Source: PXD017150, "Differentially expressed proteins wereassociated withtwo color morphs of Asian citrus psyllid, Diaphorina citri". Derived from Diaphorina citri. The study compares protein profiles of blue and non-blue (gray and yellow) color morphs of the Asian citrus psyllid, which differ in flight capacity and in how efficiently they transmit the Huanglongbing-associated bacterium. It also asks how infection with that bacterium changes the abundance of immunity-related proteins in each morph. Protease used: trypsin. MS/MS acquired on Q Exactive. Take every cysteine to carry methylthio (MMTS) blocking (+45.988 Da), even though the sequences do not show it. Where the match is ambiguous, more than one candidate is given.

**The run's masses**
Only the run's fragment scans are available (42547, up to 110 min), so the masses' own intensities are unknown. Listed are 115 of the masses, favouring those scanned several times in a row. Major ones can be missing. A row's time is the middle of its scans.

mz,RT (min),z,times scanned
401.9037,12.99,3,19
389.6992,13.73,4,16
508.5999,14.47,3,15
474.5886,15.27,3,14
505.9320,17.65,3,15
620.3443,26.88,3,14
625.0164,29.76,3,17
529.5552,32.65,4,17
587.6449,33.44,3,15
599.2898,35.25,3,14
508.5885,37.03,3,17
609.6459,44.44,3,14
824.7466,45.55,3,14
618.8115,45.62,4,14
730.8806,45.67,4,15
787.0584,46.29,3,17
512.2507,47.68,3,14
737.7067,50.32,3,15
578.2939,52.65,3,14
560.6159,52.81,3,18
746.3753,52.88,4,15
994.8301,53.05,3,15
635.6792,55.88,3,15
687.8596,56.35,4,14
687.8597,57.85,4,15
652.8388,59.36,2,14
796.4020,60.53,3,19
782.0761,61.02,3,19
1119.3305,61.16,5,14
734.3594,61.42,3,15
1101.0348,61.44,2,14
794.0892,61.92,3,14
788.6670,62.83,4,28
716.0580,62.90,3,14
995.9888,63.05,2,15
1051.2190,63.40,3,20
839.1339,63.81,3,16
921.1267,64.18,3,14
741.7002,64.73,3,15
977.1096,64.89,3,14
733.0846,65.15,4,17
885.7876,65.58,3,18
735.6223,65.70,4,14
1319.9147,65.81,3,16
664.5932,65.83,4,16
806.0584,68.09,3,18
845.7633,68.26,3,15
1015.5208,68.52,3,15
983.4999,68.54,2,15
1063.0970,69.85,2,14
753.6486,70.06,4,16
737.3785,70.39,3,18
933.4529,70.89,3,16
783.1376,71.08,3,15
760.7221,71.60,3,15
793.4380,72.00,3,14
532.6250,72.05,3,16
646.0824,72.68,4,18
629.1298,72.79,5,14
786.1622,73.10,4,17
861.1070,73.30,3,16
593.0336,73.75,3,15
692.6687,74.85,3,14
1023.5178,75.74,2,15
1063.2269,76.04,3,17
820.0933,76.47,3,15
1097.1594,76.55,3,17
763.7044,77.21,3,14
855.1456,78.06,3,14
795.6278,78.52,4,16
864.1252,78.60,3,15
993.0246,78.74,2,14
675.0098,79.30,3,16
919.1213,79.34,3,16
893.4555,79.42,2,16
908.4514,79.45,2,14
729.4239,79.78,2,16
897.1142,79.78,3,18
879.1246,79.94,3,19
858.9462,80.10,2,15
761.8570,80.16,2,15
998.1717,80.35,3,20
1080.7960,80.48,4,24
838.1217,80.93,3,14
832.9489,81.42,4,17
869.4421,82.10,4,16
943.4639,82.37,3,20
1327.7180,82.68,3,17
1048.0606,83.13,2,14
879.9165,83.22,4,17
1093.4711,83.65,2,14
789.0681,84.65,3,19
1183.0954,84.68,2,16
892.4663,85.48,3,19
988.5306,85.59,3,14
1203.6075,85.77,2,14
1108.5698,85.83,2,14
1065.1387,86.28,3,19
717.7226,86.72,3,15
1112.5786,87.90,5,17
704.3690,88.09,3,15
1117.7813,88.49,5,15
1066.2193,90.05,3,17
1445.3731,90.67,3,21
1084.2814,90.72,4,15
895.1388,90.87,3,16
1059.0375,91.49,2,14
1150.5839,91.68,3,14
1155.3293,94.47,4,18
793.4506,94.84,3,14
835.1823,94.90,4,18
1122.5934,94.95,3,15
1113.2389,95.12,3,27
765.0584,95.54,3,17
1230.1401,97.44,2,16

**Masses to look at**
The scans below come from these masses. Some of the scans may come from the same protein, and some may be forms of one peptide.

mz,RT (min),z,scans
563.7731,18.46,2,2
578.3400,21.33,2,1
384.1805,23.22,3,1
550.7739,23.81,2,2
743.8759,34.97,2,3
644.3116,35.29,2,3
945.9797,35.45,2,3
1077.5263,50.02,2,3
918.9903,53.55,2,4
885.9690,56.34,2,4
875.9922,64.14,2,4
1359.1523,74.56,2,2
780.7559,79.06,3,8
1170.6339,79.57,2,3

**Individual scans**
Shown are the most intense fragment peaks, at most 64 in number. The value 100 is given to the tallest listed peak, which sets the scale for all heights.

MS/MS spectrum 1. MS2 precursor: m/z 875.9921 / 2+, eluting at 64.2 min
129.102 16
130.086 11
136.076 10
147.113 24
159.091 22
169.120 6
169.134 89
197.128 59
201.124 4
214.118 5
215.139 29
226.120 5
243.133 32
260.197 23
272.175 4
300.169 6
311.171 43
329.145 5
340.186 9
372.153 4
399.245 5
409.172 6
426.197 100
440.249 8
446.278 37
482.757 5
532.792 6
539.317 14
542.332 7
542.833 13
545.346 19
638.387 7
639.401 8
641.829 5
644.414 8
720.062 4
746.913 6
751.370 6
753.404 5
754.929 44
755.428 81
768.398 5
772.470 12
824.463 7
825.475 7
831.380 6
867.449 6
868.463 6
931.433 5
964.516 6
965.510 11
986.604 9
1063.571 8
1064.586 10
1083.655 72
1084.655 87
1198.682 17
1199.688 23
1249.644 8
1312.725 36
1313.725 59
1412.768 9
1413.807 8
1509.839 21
Rank 1: LEPVNDPTLQVVWLK
Match probability: 99%
Assigned peaks:
m/z 426.197: PVND internal
m/z 1084.655: y9 13C
m/z 1083.655: y9
m/z 754.929: y13(2+)
m/z 311.171: PVN internal
m/z 446.278: y3
m/z 1312.725: y11
m/z 243.133: b2
m/z 215.139: a2
m/z 147.113: y1
m/z 1199.688: y10 13C
m/z 260.197: y2
m/z 159.091: Imm-W
m/z 545.346: y4
m/z 1198.682: y10
m/z 129.102: y1-H2O
m/z 539.317: PTLQV internal
m/z 772.470: y6
m/z 130.086: y1-NH3
m/z 340.186: b3
m/z 986.604: y8
m/z 644.414: y5
m/z 440.249: PTLQ internal
m/z 638.387: PTLQVV internal
m/z 542.332: y9(2+)
m/z 329.145: VND internal

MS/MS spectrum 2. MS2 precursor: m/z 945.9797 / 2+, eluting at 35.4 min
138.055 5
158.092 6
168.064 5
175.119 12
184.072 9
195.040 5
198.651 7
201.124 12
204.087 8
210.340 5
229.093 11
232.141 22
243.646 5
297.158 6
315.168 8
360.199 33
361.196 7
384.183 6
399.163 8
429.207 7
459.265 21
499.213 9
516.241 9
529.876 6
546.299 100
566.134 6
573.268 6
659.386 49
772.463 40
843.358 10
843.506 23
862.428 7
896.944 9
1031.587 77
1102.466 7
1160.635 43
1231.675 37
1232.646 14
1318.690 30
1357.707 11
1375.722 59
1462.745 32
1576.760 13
Rank 1: VTNNSGSAESTALLSVQGR
Match probability: 99%
Assigned peaks:
m/z 546.299: y5
m/z 1031.587: y10
m/z 1375.722: y14
m/z 659.386: y6
m/z 1160.635: y11
m/z 772.463: y7
m/z 1231.675: y12
m/z 360.199: y3
m/z 1462.745: y15
m/z 1318.690: y13
m/z 843.506: y8
m/z 232.141: y2
m/z 459.265: y4
m/z 201.124: b2
m/z 175.119: y1
m/z 229.093: NN internal
m/z 1357.707: y14-H2O
m/z 843.358: b9-NH3
m/z 516.241: b5
m/z 499.213: b5-NH3
m/z 315.168: b3
m/z 429.207: b4
m/z 1102.466: b12-NH3
m/z 573.268: b6
m/z 297.158: b3-H2O
m/z 158.092: y1-NH3

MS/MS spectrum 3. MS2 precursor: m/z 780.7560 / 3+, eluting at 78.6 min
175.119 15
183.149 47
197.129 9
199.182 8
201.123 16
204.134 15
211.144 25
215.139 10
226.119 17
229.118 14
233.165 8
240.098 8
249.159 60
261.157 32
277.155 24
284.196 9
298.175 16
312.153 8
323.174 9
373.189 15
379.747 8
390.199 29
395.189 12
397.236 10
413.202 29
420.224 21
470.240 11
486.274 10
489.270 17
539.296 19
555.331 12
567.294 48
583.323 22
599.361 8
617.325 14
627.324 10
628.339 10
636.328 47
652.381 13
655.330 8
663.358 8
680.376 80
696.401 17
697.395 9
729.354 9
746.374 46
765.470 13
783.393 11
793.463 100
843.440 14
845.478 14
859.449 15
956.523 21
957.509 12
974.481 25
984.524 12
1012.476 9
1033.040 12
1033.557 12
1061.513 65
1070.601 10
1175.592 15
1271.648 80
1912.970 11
Rank 1: LYPPPQFIIPLSDIEQVEGGK
Match probability: 99%
Assigned peaks:
m/z 1271.648: y12
m/z 680.376: PPPQFI internal
m/z 1061.513: y10
m/z 249.159: a2
m/z 567.294: PPPQF internal
m/z 636.328: y12(2+)
m/z 746.374: y7
m/z 261.157: y3
m/z 413.202: PLSD internal
m/z 390.199: y4
m/z 974.481: y9
m/z 277.155: b2
m/z 583.323: PPQFI internal
m/z 420.224: PPPQ internal
m/z 956.523: b8
m/z 489.270: y5
m/z 298.175: PLS internal
m/z 373.189: PQF internal
m/z 204.134: y2
m/z 859.449: y8
m/z 617.325: y6
m/z 843.440: b7
m/z 470.240: PPQF internal
m/z 486.274: PQFI internal
m/z 627.324: y12-H2O(2+)
m/z 323.174: PPQ internal
m/z 655.330: PLSDIE internal

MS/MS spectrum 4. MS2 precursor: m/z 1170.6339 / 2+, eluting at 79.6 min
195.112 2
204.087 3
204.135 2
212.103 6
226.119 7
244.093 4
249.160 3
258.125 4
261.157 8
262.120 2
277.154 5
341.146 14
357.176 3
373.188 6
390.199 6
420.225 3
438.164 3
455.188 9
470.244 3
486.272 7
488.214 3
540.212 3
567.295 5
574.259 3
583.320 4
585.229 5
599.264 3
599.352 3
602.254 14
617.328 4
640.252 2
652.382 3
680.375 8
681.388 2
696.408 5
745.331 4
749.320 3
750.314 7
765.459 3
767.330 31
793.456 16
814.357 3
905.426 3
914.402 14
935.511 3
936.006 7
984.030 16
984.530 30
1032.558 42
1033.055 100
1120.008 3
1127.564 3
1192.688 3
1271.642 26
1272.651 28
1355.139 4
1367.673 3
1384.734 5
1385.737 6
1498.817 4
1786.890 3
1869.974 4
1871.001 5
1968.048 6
Same neutral mass as scan 3, at another charge. The peaks in common include that scan's b2, y2, y3, y4, y6 and y12.
Rank 1: LYPPPQFIIPLSDIEQVEGGK
Match probability: 90%
Assigned peaks:
m/z 1033.055: y19(2+) 13C
m/z 1032.558: y19(2+)
m/z 984.530: y18(2+) 13C
m/z 1272.651: y12 13C
m/z 1271.642: y12
m/z 984.030: y18(2+)
m/z 261.157: y3
m/z 680.375: PPPQFI internal
m/z 486.272: PQFI internal
m/z 390.199: y4
m/z 1385.737: y13 13C
m/z 373.188: PQF internal
m/z 696.408: PPQFII internal
m/z 567.295: PPPQF internal
m/z 277.154: b2
m/z 1384.734: y13
m/z 617.328: y6
m/z 244.093: EGG internal
m/z 249.160: a2
m/z 599.352: PQFII internal
m/z 420.225: PPPQ internal
m/z 935.511: y17(2+)
m/z 357.176: EQV internal
m/z 470.244: PPQF internal
m/z 204.135: y2

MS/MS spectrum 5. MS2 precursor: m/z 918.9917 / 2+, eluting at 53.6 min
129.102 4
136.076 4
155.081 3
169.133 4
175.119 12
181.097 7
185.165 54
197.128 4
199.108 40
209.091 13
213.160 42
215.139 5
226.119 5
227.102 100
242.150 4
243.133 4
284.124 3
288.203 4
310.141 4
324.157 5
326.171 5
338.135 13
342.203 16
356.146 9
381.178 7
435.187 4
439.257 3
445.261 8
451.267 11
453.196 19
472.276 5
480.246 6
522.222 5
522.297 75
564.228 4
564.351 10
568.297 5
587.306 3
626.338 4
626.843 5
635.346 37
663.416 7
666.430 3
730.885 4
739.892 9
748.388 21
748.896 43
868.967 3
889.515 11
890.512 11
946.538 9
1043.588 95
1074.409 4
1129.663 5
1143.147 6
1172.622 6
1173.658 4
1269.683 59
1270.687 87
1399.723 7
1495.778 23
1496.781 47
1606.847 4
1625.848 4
Rank 1: VIEPEPEPGPEVIYLR
Match probability: 99%
Assigned peaks:
m/z 227.102: EP internal
m/z 1043.588: y9
m/z 1270.687: y11 13C
m/z 522.297: y9(2+)
m/z 1269.683: y11
m/z 185.165: a2
m/z 213.160: b2
m/z 199.108: EP-CO internal
m/z 635.346: y11(2+)
m/z 1495.778: y13
m/z 748.388: y13(2+)
m/z 453.196: EPEP internal
m/z 342.203: b3
m/z 338.135: EPE-H2O internal
m/z 209.091: EP-H2O internal
m/z 175.119: y1
m/z 890.512: y7 13C
m/z 451.267: y3
m/z 889.515: y7
m/z 564.351: y4
m/z 946.538: y8
m/z 356.146: EPE internal
m/z 381.178: PEPG internal
m/z 663.416: y5
m/z 1172.622: y10
m/z 480.246: PGPEV internal
m/z 568.297: b5
m/z 324.157: PEP internal
m/z 626.843: y11-H2O(2+) 13C
m/z 326.171: PEV internal
m/z 215.139: IE-CO internal
m/z 136.076: Imm-Y
m/z 243.133: IE internal
m/z 288.203: y2
m/z 626.338: y11-H2O(2+)
m/z 284.124: EPG internal
m/z 155.081: PG internal
m/z 439.257: b4

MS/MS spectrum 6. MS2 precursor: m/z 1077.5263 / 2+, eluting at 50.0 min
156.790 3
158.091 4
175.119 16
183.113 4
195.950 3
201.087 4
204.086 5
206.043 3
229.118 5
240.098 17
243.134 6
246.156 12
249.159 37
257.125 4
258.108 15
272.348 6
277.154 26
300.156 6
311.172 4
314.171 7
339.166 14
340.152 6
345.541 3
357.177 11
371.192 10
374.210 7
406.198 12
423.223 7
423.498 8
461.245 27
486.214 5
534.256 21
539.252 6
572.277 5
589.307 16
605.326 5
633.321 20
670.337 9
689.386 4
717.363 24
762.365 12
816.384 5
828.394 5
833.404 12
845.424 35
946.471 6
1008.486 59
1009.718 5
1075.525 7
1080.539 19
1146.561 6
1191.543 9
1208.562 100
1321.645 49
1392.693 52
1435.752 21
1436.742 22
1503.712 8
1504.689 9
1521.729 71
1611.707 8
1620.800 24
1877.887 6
Rank 1: YIEQVEALEAYQQQSQAR
Match probability: 99%
Assigned peaks:
m/z 1208.562: y10
m/z 1521.729: y13
m/z 1008.486: y8
m/z 1392.693: y12
m/z 1321.645: y11
m/z 249.159: a2
m/z 845.424: y7
m/z 461.245: y4
m/z 277.154: b2
m/z 717.363: y6
m/z 1620.800: y14
m/z 534.256: b4
m/z 633.321: b5
m/z 240.098: EQ-H2O internal
m/z 589.307: y5
m/z 175.119: y1
m/z 258.108: EQ internal
m/z 339.166: EQV-H2O internal
m/z 246.156: y2
m/z 833.404: b7
m/z 762.365: b6
m/z 406.198: b3
m/z 357.177: EQV internal
m/z 371.192: IEQ internal
m/z 1504.689: y13-NH3
m/z 1191.543: y10-NH3
m/z 1503.712: y13-H2O
m/z 314.171: EAL internal
m/z 374.210: y3
m/z 1075.525: b9
m/z 1146.561: b10
m/z 1877.887: y16
m/z 300.156: VEA internal
m/z 946.471: b8
m/z 243.134: IE internal
m/z 828.394: y7-NH3
m/z 816.384: b7-NH3
m/z 605.326: a5
m/z 229.118: VE internal
m/z 572.277: y5-NH3
m/z 257.125: QQ internal
m/z 201.087: EA internal
m/z 158.091: y1-NH3

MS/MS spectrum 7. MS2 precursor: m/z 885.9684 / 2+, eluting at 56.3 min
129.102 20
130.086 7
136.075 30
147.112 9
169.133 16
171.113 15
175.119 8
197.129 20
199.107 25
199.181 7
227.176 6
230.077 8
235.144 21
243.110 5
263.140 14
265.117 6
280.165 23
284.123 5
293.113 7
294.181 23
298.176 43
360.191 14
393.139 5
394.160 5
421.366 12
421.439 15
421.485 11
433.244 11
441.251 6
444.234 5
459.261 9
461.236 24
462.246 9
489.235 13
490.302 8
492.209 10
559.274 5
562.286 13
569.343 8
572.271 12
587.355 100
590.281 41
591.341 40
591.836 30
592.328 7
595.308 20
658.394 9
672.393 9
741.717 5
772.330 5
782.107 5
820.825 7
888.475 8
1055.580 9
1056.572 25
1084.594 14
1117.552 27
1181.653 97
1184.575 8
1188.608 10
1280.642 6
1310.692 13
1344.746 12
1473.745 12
Rank 1: TPVYEPPESLAPPVFK
Match probability: 99%
Assigned peaks:
m/z 587.355: y5
m/z 1181.653: y11
m/z 298.176: b3
m/z 590.281: b5
m/z 136.075: Imm-Y
m/z 199.107: b2
m/z 461.236: b4
m/z 280.165: b3-H2O
m/z 294.181: y2
m/z 235.144: VY-CO internal
m/z 595.308: PPESLA internal
m/z 197.129: PV internal
m/z 129.102: y1-H2O
m/z 169.133: PV-CO internal
m/z 171.113: a2
m/z 263.140: VY internal
m/z 360.191: PVY internal
m/z 1084.594: y10
m/z 1310.692: y12
m/z 489.235: PVYE internal
m/z 562.286: a5
m/z 1473.745: y13
m/z 572.271: b5-H2O
m/z 433.244: a4
m/z 147.112: y1
m/z 658.394: y6
m/z 490.302: y4
m/z 1184.575: b11
m/z 130.086: y1-NH3
m/z 293.113: YE internal
m/z 265.117: YE-CO internal
m/z 441.251: PPVF internal

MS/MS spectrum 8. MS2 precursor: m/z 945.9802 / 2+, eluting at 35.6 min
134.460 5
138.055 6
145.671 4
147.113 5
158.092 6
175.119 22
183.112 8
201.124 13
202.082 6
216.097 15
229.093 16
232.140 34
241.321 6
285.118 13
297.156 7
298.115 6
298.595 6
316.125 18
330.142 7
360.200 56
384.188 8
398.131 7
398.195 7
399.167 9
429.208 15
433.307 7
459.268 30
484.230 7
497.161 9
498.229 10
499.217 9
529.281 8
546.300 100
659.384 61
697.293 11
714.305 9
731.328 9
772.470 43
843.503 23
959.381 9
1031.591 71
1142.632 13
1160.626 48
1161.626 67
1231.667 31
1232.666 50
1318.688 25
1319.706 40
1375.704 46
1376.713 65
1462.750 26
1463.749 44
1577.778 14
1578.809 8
Same precursor as scan 2 and at about the same time. The peaks in common include scan 2's y7, y8, y10, y11, y12, y13, y14 and y15.
Rank 1: VTNNSGSAESTALLSVQGR
Match probability: 99%
Assigned peaks:
m/z 546.300: y5
m/z 1031.591: y10
m/z 1161.626: y11 13C
m/z 1376.713: y14 13C
m/z 659.384: y6
m/z 360.200: y3
m/z 1160.626: y11
m/z 1375.704: y14
m/z 1463.749: y15 13C
m/z 772.470: y7
m/z 232.140: y2
m/z 1231.667: y12
m/z 459.268: y4
m/z 1462.750: y15
m/z 1318.688: y13
m/z 843.503: y8
m/z 175.119: y1
m/z 316.125: NNS internal
m/z 229.093: NN internal
m/z 216.097: TN internal
m/z 429.208: b4
m/z 1142.632: y11-H2O
m/z 201.124: b2
m/z 498.229: b5-H2O
m/z 731.328: b8
m/z 499.217: b5-NH3
m/z 714.305: b8-NH3
m/z 183.112: b2-H2O
m/z 297.156: b3-H2O
m/z 330.142: TNN internal
m/z 202.082: NS internal
m/z 158.092: y1-NH3
m/z 298.115: NNS-H2O internal

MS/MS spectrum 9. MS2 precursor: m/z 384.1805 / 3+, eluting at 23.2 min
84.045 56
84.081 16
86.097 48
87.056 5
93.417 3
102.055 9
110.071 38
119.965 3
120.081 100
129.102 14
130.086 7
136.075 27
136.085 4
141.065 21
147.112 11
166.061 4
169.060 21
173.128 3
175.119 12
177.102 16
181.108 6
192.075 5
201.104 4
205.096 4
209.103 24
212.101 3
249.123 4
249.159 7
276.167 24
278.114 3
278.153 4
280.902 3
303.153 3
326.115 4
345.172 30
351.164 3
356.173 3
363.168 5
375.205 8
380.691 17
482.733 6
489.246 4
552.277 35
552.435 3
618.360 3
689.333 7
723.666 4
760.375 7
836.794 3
Rank 1: EGGFAHFETR
Match probability: 99%
Assigned peaks:
m/z 120.081: Imm-F
m/z 84.045: Imm-E-H2O
m/z 110.071: Imm-H
m/z 552.277: y4
m/z 345.172: y5(2+)
m/z 276.167: y2
m/z 209.103: AH internal
m/z 169.060: b2-H2O
m/z 380.691: y6(2+)
m/z 177.102: GF-CO internal
m/z 175.119: y1
m/z 102.055: a1
m/z 689.333: y5
m/z 760.375: y6
m/z 181.108: AH-CO internal
m/z 482.733: y8(2+)
m/z 205.096: GF internal
m/z 303.153: y7(3+)
m/z 356.173: FAH internal

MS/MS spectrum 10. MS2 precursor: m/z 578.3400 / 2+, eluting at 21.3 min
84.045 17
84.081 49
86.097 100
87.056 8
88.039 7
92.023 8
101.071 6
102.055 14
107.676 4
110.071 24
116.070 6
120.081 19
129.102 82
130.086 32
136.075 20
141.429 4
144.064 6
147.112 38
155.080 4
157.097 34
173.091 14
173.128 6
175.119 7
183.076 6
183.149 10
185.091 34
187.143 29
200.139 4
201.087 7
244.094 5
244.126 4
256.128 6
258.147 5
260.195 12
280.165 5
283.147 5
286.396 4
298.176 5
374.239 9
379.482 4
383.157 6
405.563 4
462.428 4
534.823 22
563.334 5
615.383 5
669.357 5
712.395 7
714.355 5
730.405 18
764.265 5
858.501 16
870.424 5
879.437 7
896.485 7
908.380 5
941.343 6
Rank 1: SPIKDQINIK
Match probability: 99%
Assigned peaks:
m/z 86.097: Imm-L/I
m/z 129.102: y1-H2O
m/z 84.081: Imm-K-NH3
m/z 147.112: y1
m/z 157.097: a2
m/z 185.091: b2
m/z 130.086: y1-NH3
m/z 534.823: y9(2+)
m/z 730.405: y6
m/z 84.045: Imm-Q-NH3
m/z 858.501: y7
m/z 260.195: y2
m/z 374.239: y3
m/z 87.056: Imm-N
m/z 896.485: b8
m/z 712.395: y6-H2O
m/z 88.039: Imm-D
m/z 101.071: Imm-Q
m/z 669.357: b6
m/z 298.176: b3
m/z 244.094: DQ internal
m/z 615.383: y5
m/z 280.165: b3-H2O

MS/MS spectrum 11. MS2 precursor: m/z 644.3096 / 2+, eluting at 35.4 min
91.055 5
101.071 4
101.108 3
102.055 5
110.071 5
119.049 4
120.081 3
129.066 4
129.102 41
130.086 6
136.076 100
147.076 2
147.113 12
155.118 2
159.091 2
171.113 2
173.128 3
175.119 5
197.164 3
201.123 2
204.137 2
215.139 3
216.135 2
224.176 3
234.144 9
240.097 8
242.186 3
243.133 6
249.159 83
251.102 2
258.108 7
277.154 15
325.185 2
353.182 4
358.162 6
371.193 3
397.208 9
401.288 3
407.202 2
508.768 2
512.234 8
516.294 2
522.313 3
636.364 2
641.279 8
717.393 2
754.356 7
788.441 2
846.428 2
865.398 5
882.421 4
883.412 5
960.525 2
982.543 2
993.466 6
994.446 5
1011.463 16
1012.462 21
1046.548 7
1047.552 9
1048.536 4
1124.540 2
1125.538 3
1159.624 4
Rank 1: YIEQLEDYSK
Match probability: 99%
Assigned peaks:
m/z 136.076: Imm-Y
m/z 249.159: a2
m/z 129.102: y1-H2O
m/z 1011.463: y8
m/z 277.154: b2
m/z 147.113: y1
m/z 397.208: y3
m/z 234.144: y2
m/z 240.097: EQ-H2O internal
m/z 512.234: y4
m/z 641.279: y5
m/z 754.356: y6
m/z 258.108: EQ internal
m/z 358.162: LED internal
m/z 130.086: y1-NH3
m/z 243.133: IE internal
m/z 865.398: y7-NH3
m/z 102.055: Imm-E
m/z 353.182: IEQ-H2O internal
m/z 101.071: Imm-Q
m/z 882.421: y7
m/z 101.108: Imm-K
m/z 371.193: IEQ internal
m/z 215.139: IE-CO internal
m/z 1125.538: y9 13C
m/z 1124.540: y9
m/z 251.102: YS internal
m/z 216.135: y2-H2O
Likely interfering peptide: KLSIENSDLLR, charge 2, m/z 644.37; its peaks: y1 175.119, b2 242.186, y3 401.288, y6 717.393, y7 846.428, y9 1046.548, y10 1159.624

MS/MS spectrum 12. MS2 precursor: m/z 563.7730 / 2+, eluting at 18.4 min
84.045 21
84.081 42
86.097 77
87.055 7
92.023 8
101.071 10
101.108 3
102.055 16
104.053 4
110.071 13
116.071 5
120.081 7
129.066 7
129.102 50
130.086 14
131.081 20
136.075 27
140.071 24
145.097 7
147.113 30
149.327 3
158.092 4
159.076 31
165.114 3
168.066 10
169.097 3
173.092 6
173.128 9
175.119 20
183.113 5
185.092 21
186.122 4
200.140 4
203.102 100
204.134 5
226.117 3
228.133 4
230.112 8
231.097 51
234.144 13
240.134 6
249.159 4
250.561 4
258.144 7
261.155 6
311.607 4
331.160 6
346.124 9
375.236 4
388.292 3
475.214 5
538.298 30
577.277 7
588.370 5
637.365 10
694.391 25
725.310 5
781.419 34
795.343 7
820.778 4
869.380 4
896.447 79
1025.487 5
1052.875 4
Rank 1: TEDSGVYTVR
Match probability: 99%
Assigned peaks:
m/z 203.102: a2
m/z 896.447: y8
m/z 231.097: b2
m/z 781.419: y7
m/z 538.298: y4
m/z 136.075: Imm-Y
m/z 694.391: y6
m/z 84.045: Imm-E-H2O
m/z 175.119: y1
m/z 102.055: Imm-E
m/z 637.365: y5
m/z 346.124: b3
m/z 1025.487: y9
m/z 375.236: y3
m/z 158.092: y1-NH3

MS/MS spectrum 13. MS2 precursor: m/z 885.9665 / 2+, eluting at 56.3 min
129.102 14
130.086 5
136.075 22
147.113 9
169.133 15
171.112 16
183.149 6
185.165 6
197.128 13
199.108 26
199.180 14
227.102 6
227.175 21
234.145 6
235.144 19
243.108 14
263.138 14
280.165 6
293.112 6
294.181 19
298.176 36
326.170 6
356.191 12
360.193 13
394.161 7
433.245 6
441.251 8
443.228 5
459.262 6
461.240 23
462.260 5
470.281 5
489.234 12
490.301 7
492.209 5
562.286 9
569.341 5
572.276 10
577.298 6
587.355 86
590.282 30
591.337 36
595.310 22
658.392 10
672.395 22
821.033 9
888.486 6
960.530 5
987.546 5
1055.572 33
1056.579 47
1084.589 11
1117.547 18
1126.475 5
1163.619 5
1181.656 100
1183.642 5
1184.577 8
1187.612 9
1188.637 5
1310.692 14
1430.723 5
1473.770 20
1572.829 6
Same precursor as scan 7 and at about the same time. Shared peaks include scan 7's y1, y2, y4, y5, y6, y11, y12 and y13.
Rank 1: TPVYEPPESLAPPVFK
Match probability: 99%
Assigned peaks:
m/z 1181.656: y11
m/z 587.355: y5
m/z 591.337: y11(2+)
m/z 298.176: b3
m/z 590.282: b5
m/z 199.108: b2
m/z 461.240: b4
m/z 595.310: PPESLA internal
m/z 136.075: Imm-Y
m/z 1473.770: y13
m/z 235.144: VY-CO internal
m/z 294.181: y2
m/z 171.112: a2
m/z 169.133: PV-CO internal
m/z 1310.692: y12
m/z 129.102: y1-H2O
m/z 263.138: VY internal
m/z 197.128: PV internal
m/z 360.193: PVY internal
m/z 489.234: PVYE internal
m/z 658.392: y6
m/z 572.276: b5-H2O
m/z 147.113: y1
m/z 562.286: a5
m/z 1184.577: b11
m/z 441.251: PPVF internal
m/z 490.301: y4
m/z 280.165: b3-H2O
m/z 293.112: YE internal
m/z 1572.829: y14
m/z 433.245: a4
m/z 227.102: EP internal
m/z 443.228: b4-H2O
m/z 130.086: y1-NH3
m/z 987.546: y9

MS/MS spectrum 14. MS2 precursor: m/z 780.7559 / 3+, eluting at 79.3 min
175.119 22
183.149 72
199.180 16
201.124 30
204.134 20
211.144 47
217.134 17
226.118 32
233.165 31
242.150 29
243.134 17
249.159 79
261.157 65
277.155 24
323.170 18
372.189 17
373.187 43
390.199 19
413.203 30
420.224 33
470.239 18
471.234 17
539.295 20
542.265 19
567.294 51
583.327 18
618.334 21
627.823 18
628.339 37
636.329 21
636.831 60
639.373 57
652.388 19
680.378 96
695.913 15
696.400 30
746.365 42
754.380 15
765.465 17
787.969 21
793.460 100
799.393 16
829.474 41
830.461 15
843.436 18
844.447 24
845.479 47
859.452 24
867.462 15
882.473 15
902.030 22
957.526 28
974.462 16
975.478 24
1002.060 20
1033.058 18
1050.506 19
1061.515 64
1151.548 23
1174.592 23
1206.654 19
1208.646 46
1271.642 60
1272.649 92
The same precursor as scan 3. Shared peaks include that scan's y3, y4, y7, y8, y9, y10, y12 and y12(2+).
Rank 1: LYPPPQFIIPLSDIEQVEGGK
Match probability: 99%
Assigned peaks:
m/z 680.378: PPPQFI internal
m/z 1272.649: y12 13C
m/z 249.159: a2
m/z 261.157: y3
m/z 1061.515: y10
m/z 1271.642: y12
m/z 567.294: PPPQF internal
m/z 373.187: PQF internal
m/z 746.365: y7
m/z 420.224: PPPQ internal
m/z 413.203: PLSD internal
m/z 277.155: b2
m/z 859.452: y8
m/z 1174.592: y11
m/z 636.329: y12(2+)
m/z 204.134: y2
m/z 390.199: y4
m/z 470.239: PPQF internal
m/z 627.823: y12-NH3(2+)
m/z 843.436: b7
m/z 583.327: PPQFI internal
m/z 323.170: PPQ internal
m/z 372.189: y4-H2O
m/z 974.462: y9

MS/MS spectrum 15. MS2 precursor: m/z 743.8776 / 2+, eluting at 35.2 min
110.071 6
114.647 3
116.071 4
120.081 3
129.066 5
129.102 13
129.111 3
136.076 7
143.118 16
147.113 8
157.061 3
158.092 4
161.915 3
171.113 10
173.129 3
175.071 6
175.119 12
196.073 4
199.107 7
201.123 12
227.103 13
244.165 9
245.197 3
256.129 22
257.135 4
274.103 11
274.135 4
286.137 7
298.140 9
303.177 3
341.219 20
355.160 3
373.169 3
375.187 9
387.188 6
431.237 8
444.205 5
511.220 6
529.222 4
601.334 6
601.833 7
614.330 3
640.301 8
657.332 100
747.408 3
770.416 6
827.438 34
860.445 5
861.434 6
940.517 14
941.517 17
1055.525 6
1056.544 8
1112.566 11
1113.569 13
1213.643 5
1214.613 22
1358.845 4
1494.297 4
Rank 1: SSVTGDLGIPEQQR
Match probability: 99%
Assigned peaks:
m/z 657.332: y5
m/z 827.438: y7
m/z 256.129: b3-H2O
m/z 143.118: LG-CO internal
m/z 940.517: y8
m/z 227.103: PE internal
m/z 1113.569: y10 13C
m/z 201.123: VT internal
m/z 175.119: y1
m/z 1112.566: y10
m/z 274.103: TGD internal
m/z 171.113: LG internal
m/z 375.187: b4
m/z 640.301: y5-NH3
m/z 431.237: y3
m/z 199.107: PE-CO internal
m/z 286.137: GDL internal
m/z 387.188: TGDL internal
m/z 770.416: y6
m/z 175.071: b2
m/z 158.092: y1-NH3
m/z 529.222: b6-H2O
m/z 274.135: b3
m/z 173.129: VT-CO internal
m/z 157.061: b2-H2O
m/z 373.169: VTGD internal
m/z 355.160: PEQ internal
m/z 303.177: y2

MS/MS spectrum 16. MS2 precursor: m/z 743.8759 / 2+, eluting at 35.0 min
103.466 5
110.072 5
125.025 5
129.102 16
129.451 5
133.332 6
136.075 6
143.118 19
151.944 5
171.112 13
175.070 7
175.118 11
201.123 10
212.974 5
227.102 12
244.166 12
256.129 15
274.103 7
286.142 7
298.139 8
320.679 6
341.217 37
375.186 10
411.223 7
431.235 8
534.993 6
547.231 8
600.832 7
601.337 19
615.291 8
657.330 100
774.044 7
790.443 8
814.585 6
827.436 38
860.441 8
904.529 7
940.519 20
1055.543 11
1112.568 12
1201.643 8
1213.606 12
Same precursor as scan 15 and at about the same time. Shared peaks include that scan's b2, b4, y1, y3, y5, y7, y8 and y10.
Rank 1: SSVTGDLGIPEQQR
Match probability: 99%
Assigned peaks:
m/z 657.330: y5
m/z 827.436: y7
m/z 940.519: y8
m/z 143.118: LG-CO internal
m/z 256.129: b3-H2O
m/z 171.112: LG internal
m/z 227.102: PE internal
m/z 1112.568: y10
m/z 1213.606: y11
m/z 175.118: y1
m/z 1055.543: y9
m/z 375.186: b4
m/z 201.123: VT internal
m/z 431.235: y3
m/z 547.231: b6
m/z 274.103: TGD internal
m/z 175.070: b2

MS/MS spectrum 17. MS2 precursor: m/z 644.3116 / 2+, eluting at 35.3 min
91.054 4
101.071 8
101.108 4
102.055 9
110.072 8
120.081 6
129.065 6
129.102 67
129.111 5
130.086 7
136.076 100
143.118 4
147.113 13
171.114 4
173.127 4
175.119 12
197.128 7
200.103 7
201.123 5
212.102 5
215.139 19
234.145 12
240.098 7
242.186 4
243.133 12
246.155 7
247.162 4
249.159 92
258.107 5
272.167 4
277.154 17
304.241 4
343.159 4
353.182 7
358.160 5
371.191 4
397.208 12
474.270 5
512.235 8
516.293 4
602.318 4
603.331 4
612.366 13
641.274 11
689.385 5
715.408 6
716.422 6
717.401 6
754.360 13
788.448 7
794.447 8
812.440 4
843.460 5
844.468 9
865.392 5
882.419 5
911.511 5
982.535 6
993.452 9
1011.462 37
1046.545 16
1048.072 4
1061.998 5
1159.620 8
Same precursor as scan 11 and at about the same time. Shared peaks include that scan's y1, y2, y3, y4, y5, y6, y7 and y8.
Rank 1: YIEQLEDYSK
Match probability: 99%
Assigned peaks:
m/z 136.076: Imm-Y
m/z 249.159: a2
m/z 129.102: y1-H2O
m/z 1011.462: y8
m/z 215.139: IE-CO internal
m/z 277.154: b2
m/z 147.113: y1
m/z 754.360: y6
m/z 397.208: y3
m/z 243.133: IE internal
m/z 234.145: y2
m/z 641.274: y5
m/z 993.452: y8-H2O
m/z 102.055: Imm-E
m/z 101.071: Imm-Q
m/z 512.235: y4
m/z 240.098: EQ-H2O internal
m/z 353.182: IEQ-H2O internal
m/z 130.086: y1-NH3
m/z 865.392: y7-NH3
m/z 882.419: y7
m/z 258.107: EQ internal
m/z 358.160: LED internal
m/z 371.191: IEQ internal
m/z 101.108: Imm-K

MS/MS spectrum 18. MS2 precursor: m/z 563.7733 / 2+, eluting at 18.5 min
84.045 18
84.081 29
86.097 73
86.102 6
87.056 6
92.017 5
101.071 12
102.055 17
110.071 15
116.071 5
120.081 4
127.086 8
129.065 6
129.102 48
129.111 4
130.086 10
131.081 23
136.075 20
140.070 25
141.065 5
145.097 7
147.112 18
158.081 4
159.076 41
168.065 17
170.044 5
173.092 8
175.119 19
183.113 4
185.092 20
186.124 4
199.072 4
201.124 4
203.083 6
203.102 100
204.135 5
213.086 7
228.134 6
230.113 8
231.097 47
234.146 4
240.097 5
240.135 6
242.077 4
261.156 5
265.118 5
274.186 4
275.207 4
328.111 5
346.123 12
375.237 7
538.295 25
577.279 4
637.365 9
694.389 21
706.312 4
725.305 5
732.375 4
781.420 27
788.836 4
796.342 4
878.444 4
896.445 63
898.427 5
The same precursor as scan 12 and at about the same time. The peaks in common include that scan's b3, y1, y3, y4, y5, y6, y7 and y8.
Rank 1: TEDSGVYTVR
Match probability: 99%
Assigned peaks:
m/z 203.102: a2
m/z 896.445: y8
m/z 231.097: b2
m/z 781.420: y7
m/z 538.295: y4
m/z 694.389: y6
m/z 136.075: Imm-Y
m/z 175.119: y1
m/z 84.045: Imm-E-H2O
m/z 102.055: Imm-E
m/z 346.123: b3
m/z 637.365: y5
m/z 213.086: b2-H2O
m/z 375.237: y3
m/z 328.111: b3-H2O
m/z 265.118: YT internal
m/z 183.113: TV-H2O internal
m/z 274.186: y2
m/z 201.124: TV internal
m/z 878.444: y8-H2O

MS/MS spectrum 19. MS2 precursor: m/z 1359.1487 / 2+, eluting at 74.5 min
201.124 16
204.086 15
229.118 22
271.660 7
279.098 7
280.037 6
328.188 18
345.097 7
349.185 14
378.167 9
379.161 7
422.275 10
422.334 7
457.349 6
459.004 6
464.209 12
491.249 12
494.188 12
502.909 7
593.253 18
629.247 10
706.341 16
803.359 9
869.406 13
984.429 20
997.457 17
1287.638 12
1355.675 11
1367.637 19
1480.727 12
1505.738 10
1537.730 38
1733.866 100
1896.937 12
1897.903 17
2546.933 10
Rank 1: DIVYDSQYPVGLEQIQYLEDSSR
Match probability: 99%
Assigned peaks:
m/z 1733.866: y15
m/z 1537.730: y13
m/z 229.118: b2
m/z 984.429: b8
m/z 1367.637: y11
m/z 593.253: y5
m/z 328.188: b3
m/z 997.457: y8
m/z 706.341: y6
m/z 201.124: a2
m/z 349.185: y3
m/z 869.406: y7
m/z 464.209: y4
m/z 1896.937: y16
m/z 1480.727: y12
m/z 491.249: b4
m/z 494.188: YDSQ internal
m/z 378.167: VYD internal
m/z 803.359: b7-H2O
m/z 279.098: YD internal
m/z 379.161: SQY internal

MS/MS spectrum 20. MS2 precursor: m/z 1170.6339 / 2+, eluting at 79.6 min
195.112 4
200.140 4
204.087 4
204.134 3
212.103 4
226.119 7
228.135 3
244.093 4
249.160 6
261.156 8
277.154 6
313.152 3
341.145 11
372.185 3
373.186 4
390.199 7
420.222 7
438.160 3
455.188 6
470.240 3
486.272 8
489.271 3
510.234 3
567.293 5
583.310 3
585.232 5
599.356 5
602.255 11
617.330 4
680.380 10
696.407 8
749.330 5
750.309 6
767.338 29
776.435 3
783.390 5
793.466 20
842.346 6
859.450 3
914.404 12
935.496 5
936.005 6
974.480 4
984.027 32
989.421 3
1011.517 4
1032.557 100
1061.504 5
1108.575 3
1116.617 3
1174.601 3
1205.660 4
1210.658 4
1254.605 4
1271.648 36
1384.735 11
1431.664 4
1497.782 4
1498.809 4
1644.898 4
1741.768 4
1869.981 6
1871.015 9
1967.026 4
Same precursor as scan 4 and at about the same time. Recurring here: that scan's y3, y4, y6, y12, y13, y17(2+), y18(2+) and y19(2+).
Rank 1: LYPPPQFIIPLSDIEQVEGGK
Match probability: 99%
Assigned peaks:
m/z 1032.557: y19(2+)
m/z 1271.648: y12
m/z 984.027: y18(2+)
m/z 1384.735: y13
m/z 680.380: PPPQFI internal
m/z 486.272: PQFI internal
m/z 696.407: PPQFII internal
m/z 261.156: y3
m/z 420.222: PPPQ internal
m/z 390.199: y4
m/z 226.119: PQ internal
m/z 249.160: a2
m/z 1869.981: y17
m/z 277.154: b2
m/z 936.005: y17(2+) 13C
m/z 599.356: PQFII internal
m/z 567.293: PPPQF internal
m/z 935.496: y17(2+)
m/z 1061.504: y10
m/z 244.093: EGG internal
m/z 1644.898: y15
m/z 195.112: PP internal
m/z 373.186: PQF internal
m/z 1967.026: y18
m/z 974.480: y9
m/z 617.330: y6
m/z 200.140: QV-CO internal
m/z 1254.605: y12-NH3
m/z 228.135: QV internal
m/z 372.185: y4-H2O
m/z 489.271: y5
m/z 859.450: y8
m/z 470.240: PPQF internal
m/z 204.134: y2
m/z 1174.601: y11

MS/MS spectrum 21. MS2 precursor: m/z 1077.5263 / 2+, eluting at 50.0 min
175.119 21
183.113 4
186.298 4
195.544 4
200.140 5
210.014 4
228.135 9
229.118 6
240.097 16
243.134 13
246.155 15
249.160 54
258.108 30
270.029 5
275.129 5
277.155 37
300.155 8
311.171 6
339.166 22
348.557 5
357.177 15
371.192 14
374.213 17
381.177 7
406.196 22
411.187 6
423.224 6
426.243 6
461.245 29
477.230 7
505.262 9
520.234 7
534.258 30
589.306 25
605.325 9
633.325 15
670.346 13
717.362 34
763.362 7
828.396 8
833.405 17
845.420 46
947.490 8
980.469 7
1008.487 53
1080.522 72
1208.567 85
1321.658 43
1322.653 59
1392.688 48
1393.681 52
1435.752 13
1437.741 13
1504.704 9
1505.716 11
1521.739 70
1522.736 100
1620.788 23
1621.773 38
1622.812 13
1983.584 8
The same precursor as scan 6 and at about the same time. Shared peaks include scan 6's y6, y7, y8, y10, y11, y12, y13 and y14.
Rank 1: YIEQVEALEAYQQQSQAR
Match probability: 99%
Assigned peaks:
m/z 1522.736: y13 13C
m/z 1208.567: y10
m/z 1521.739: y13
m/z 1322.653: y11 13C
m/z 249.160: a2
m/z 1008.487: y8
m/z 1393.681: y12 13C
m/z 1392.688: y12
m/z 845.420: y7
m/z 1321.658: y11
m/z 277.155: b2
m/z 717.362: y6
m/z 258.108: EQ internal
m/z 534.258: b4
m/z 461.245: y4
m/z 589.306: y5
m/z 1620.788: y14
m/z 406.196: b3
m/z 339.166: EQV-H2O internal
m/z 175.119: y1
m/z 833.405: b7
m/z 374.213: y3
m/z 240.097: EQ-H2O internal
m/z 633.325: b5
m/z 357.177: EQV internal
m/z 246.155: y2
m/z 371.192: IEQ internal
m/z 243.134: IE internal
m/z 1505.716: y13-NH3 13C
m/z 1504.704: y13-NH3
m/z 228.135: QV internal
m/z 828.396: y7-NH3
m/z 300.155: VEA internal
m/z 229.118: VE internal
m/z 200.140: QV-CO internal

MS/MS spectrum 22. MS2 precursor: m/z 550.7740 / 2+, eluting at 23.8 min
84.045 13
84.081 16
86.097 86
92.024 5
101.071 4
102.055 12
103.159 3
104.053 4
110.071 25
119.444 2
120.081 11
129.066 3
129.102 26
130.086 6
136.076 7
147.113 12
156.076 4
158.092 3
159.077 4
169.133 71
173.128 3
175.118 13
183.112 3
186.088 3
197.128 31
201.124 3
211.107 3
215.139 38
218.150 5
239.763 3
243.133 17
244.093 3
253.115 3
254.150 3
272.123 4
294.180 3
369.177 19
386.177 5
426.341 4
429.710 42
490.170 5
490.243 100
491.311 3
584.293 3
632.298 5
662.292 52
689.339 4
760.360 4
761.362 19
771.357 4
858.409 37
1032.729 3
Rank 1: IEPVGDPSMR
Match probability: 99%
Assigned peaks:
m/z 490.243: y4
m/z 86.097: Imm-L/I
m/z 169.133: PV-CO internal
m/z 662.292: y6
m/z 429.710: y8(2+)
m/z 215.139: a2
m/z 858.409: y8
m/z 197.128: PV internal
m/z 761.362: y7
m/z 369.177: PVGD internal
m/z 243.133: b2
m/z 175.118: y1
m/z 84.045: Imm-E-H2O
m/z 102.055: Imm-E
m/z 104.053: Imm-M
m/z 272.123: VGD internal
m/z 254.150: PVG internal
m/z 158.092: y1-NH3

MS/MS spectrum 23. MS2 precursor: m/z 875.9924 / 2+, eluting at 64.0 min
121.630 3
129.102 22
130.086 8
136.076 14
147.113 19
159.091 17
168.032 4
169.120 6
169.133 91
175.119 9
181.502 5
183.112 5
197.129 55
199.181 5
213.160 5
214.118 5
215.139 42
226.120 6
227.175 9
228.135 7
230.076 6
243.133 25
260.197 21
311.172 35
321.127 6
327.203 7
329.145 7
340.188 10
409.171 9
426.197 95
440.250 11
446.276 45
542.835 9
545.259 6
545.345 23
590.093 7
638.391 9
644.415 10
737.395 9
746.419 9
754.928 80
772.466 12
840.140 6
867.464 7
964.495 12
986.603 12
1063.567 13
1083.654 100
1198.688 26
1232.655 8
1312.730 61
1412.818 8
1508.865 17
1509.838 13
Same precursor as scan 1 and at about the same time. Recurring here: scan 1's y4, y5, y6, y8, y9, y10, y11 and y13(2+).
Rank 1: LEPVNDPTLQVVWLK
Match probability: 99%
Assigned peaks:
m/z 1083.654: y9
m/z 426.197: PVND internal
m/z 169.133: PV-CO internal
m/z 754.928: y13(2+)
m/z 1312.730: y11
m/z 197.129: PV internal
m/z 446.276: y3
m/z 215.139: a2
m/z 311.172: PVN internal
m/z 1198.688: y10
m/z 243.133: b2
m/z 545.345: y4
m/z 129.102: y1-H2O
m/z 260.197: y2
m/z 147.113: y1
m/z 159.091: Imm-W
m/z 1508.865: y13
m/z 772.466: y6
m/z 986.603: y8
m/z 440.250: PTLQ internal
m/z 644.415: y5
m/z 340.188: b3
m/z 638.391: PTLQVV internal
m/z 746.419: y13-NH3(2+)
m/z 130.086: y1-NH3
m/z 327.203: QVV internal
m/z 329.145: VND internal
m/z 228.135: QV internal
m/z 230.076: ND internal
m/z 214.118: VN internal

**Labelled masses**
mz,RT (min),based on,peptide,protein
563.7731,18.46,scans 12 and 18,TEDSGVYTVR,LOW QUALITY PROTEIN: titin (A0A3Q0IN52)
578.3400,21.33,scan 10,SPIKDQINIK,LOW QUALITY PROTEIN: titin (A0A3Q0IN52)
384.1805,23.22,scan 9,EGGFAHFETR,LOW QUALITY PROTEIN: titin (A0A3Q0IN52)
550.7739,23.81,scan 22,IEPVGDPSMR,LOW QUALITY PROTEIN: titin (A0A3Q0IN52)
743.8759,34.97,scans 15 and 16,SSVTGDLGIPEQQR,LOW QUALITY PROTEIN: titin (A0A3Q0IN52)
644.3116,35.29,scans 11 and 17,YIEQLEDYSK,LOW QUALITY PROTEIN: titin (A0A3Q0IN52)
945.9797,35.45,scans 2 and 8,VTNNSGSAESTALLSVQGR,LOW QUALITY PROTEIN: titin (A0A3Q0IN52)
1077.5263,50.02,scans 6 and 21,YIEQVEALEAYQQQSQAR,LOW QUALITY PROTEIN: titin (A0A3Q0IN52)
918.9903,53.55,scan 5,VIEPEPEPGPEVIYLR,LOW QUALITY PROTEIN: titin (A0A3Q0IN52)
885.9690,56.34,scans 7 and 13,TPVYEPPESLAPPVFK,LOW QUALITY PROTEIN: titin (A0A3Q0IN52)
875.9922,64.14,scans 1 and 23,LEPVNDPTLQVVWLK,LOW QUALITY PROTEIN: titin (A0A3Q0IN52)
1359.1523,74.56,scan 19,DIVYDSQYPVGLEQIQYLEDSSR,LOW QUALITY PROTEIN: titin (A0A3Q0IN52)
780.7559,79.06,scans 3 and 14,LYPPPQFIIPLSDIEQVEGGK,LOW QUALITY PROTEIN: titin (A0A3Q0IN52)
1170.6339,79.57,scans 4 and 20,LYPPPQFIIPLSDIEQVEGGK,LOW QUALITY PROTEIN: titin (A0A3Q0IN52)

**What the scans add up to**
- Scans 1, 2, 3, 4, 5, 6, 7, 8, 9, 10, 11, 12, 13, 14, 15, 16, 17, 18, 19, 20, 21, 22 and 23: 13 peptides of LOW QUALITY PROTEIN: titin (LOC103524768, A0A3Q0IN52). These scans cover residues 592-607, 624-644, 651-660, 704-722, 737-746, 830-839, 859-941 and 1000-1022 of its 4619 residues.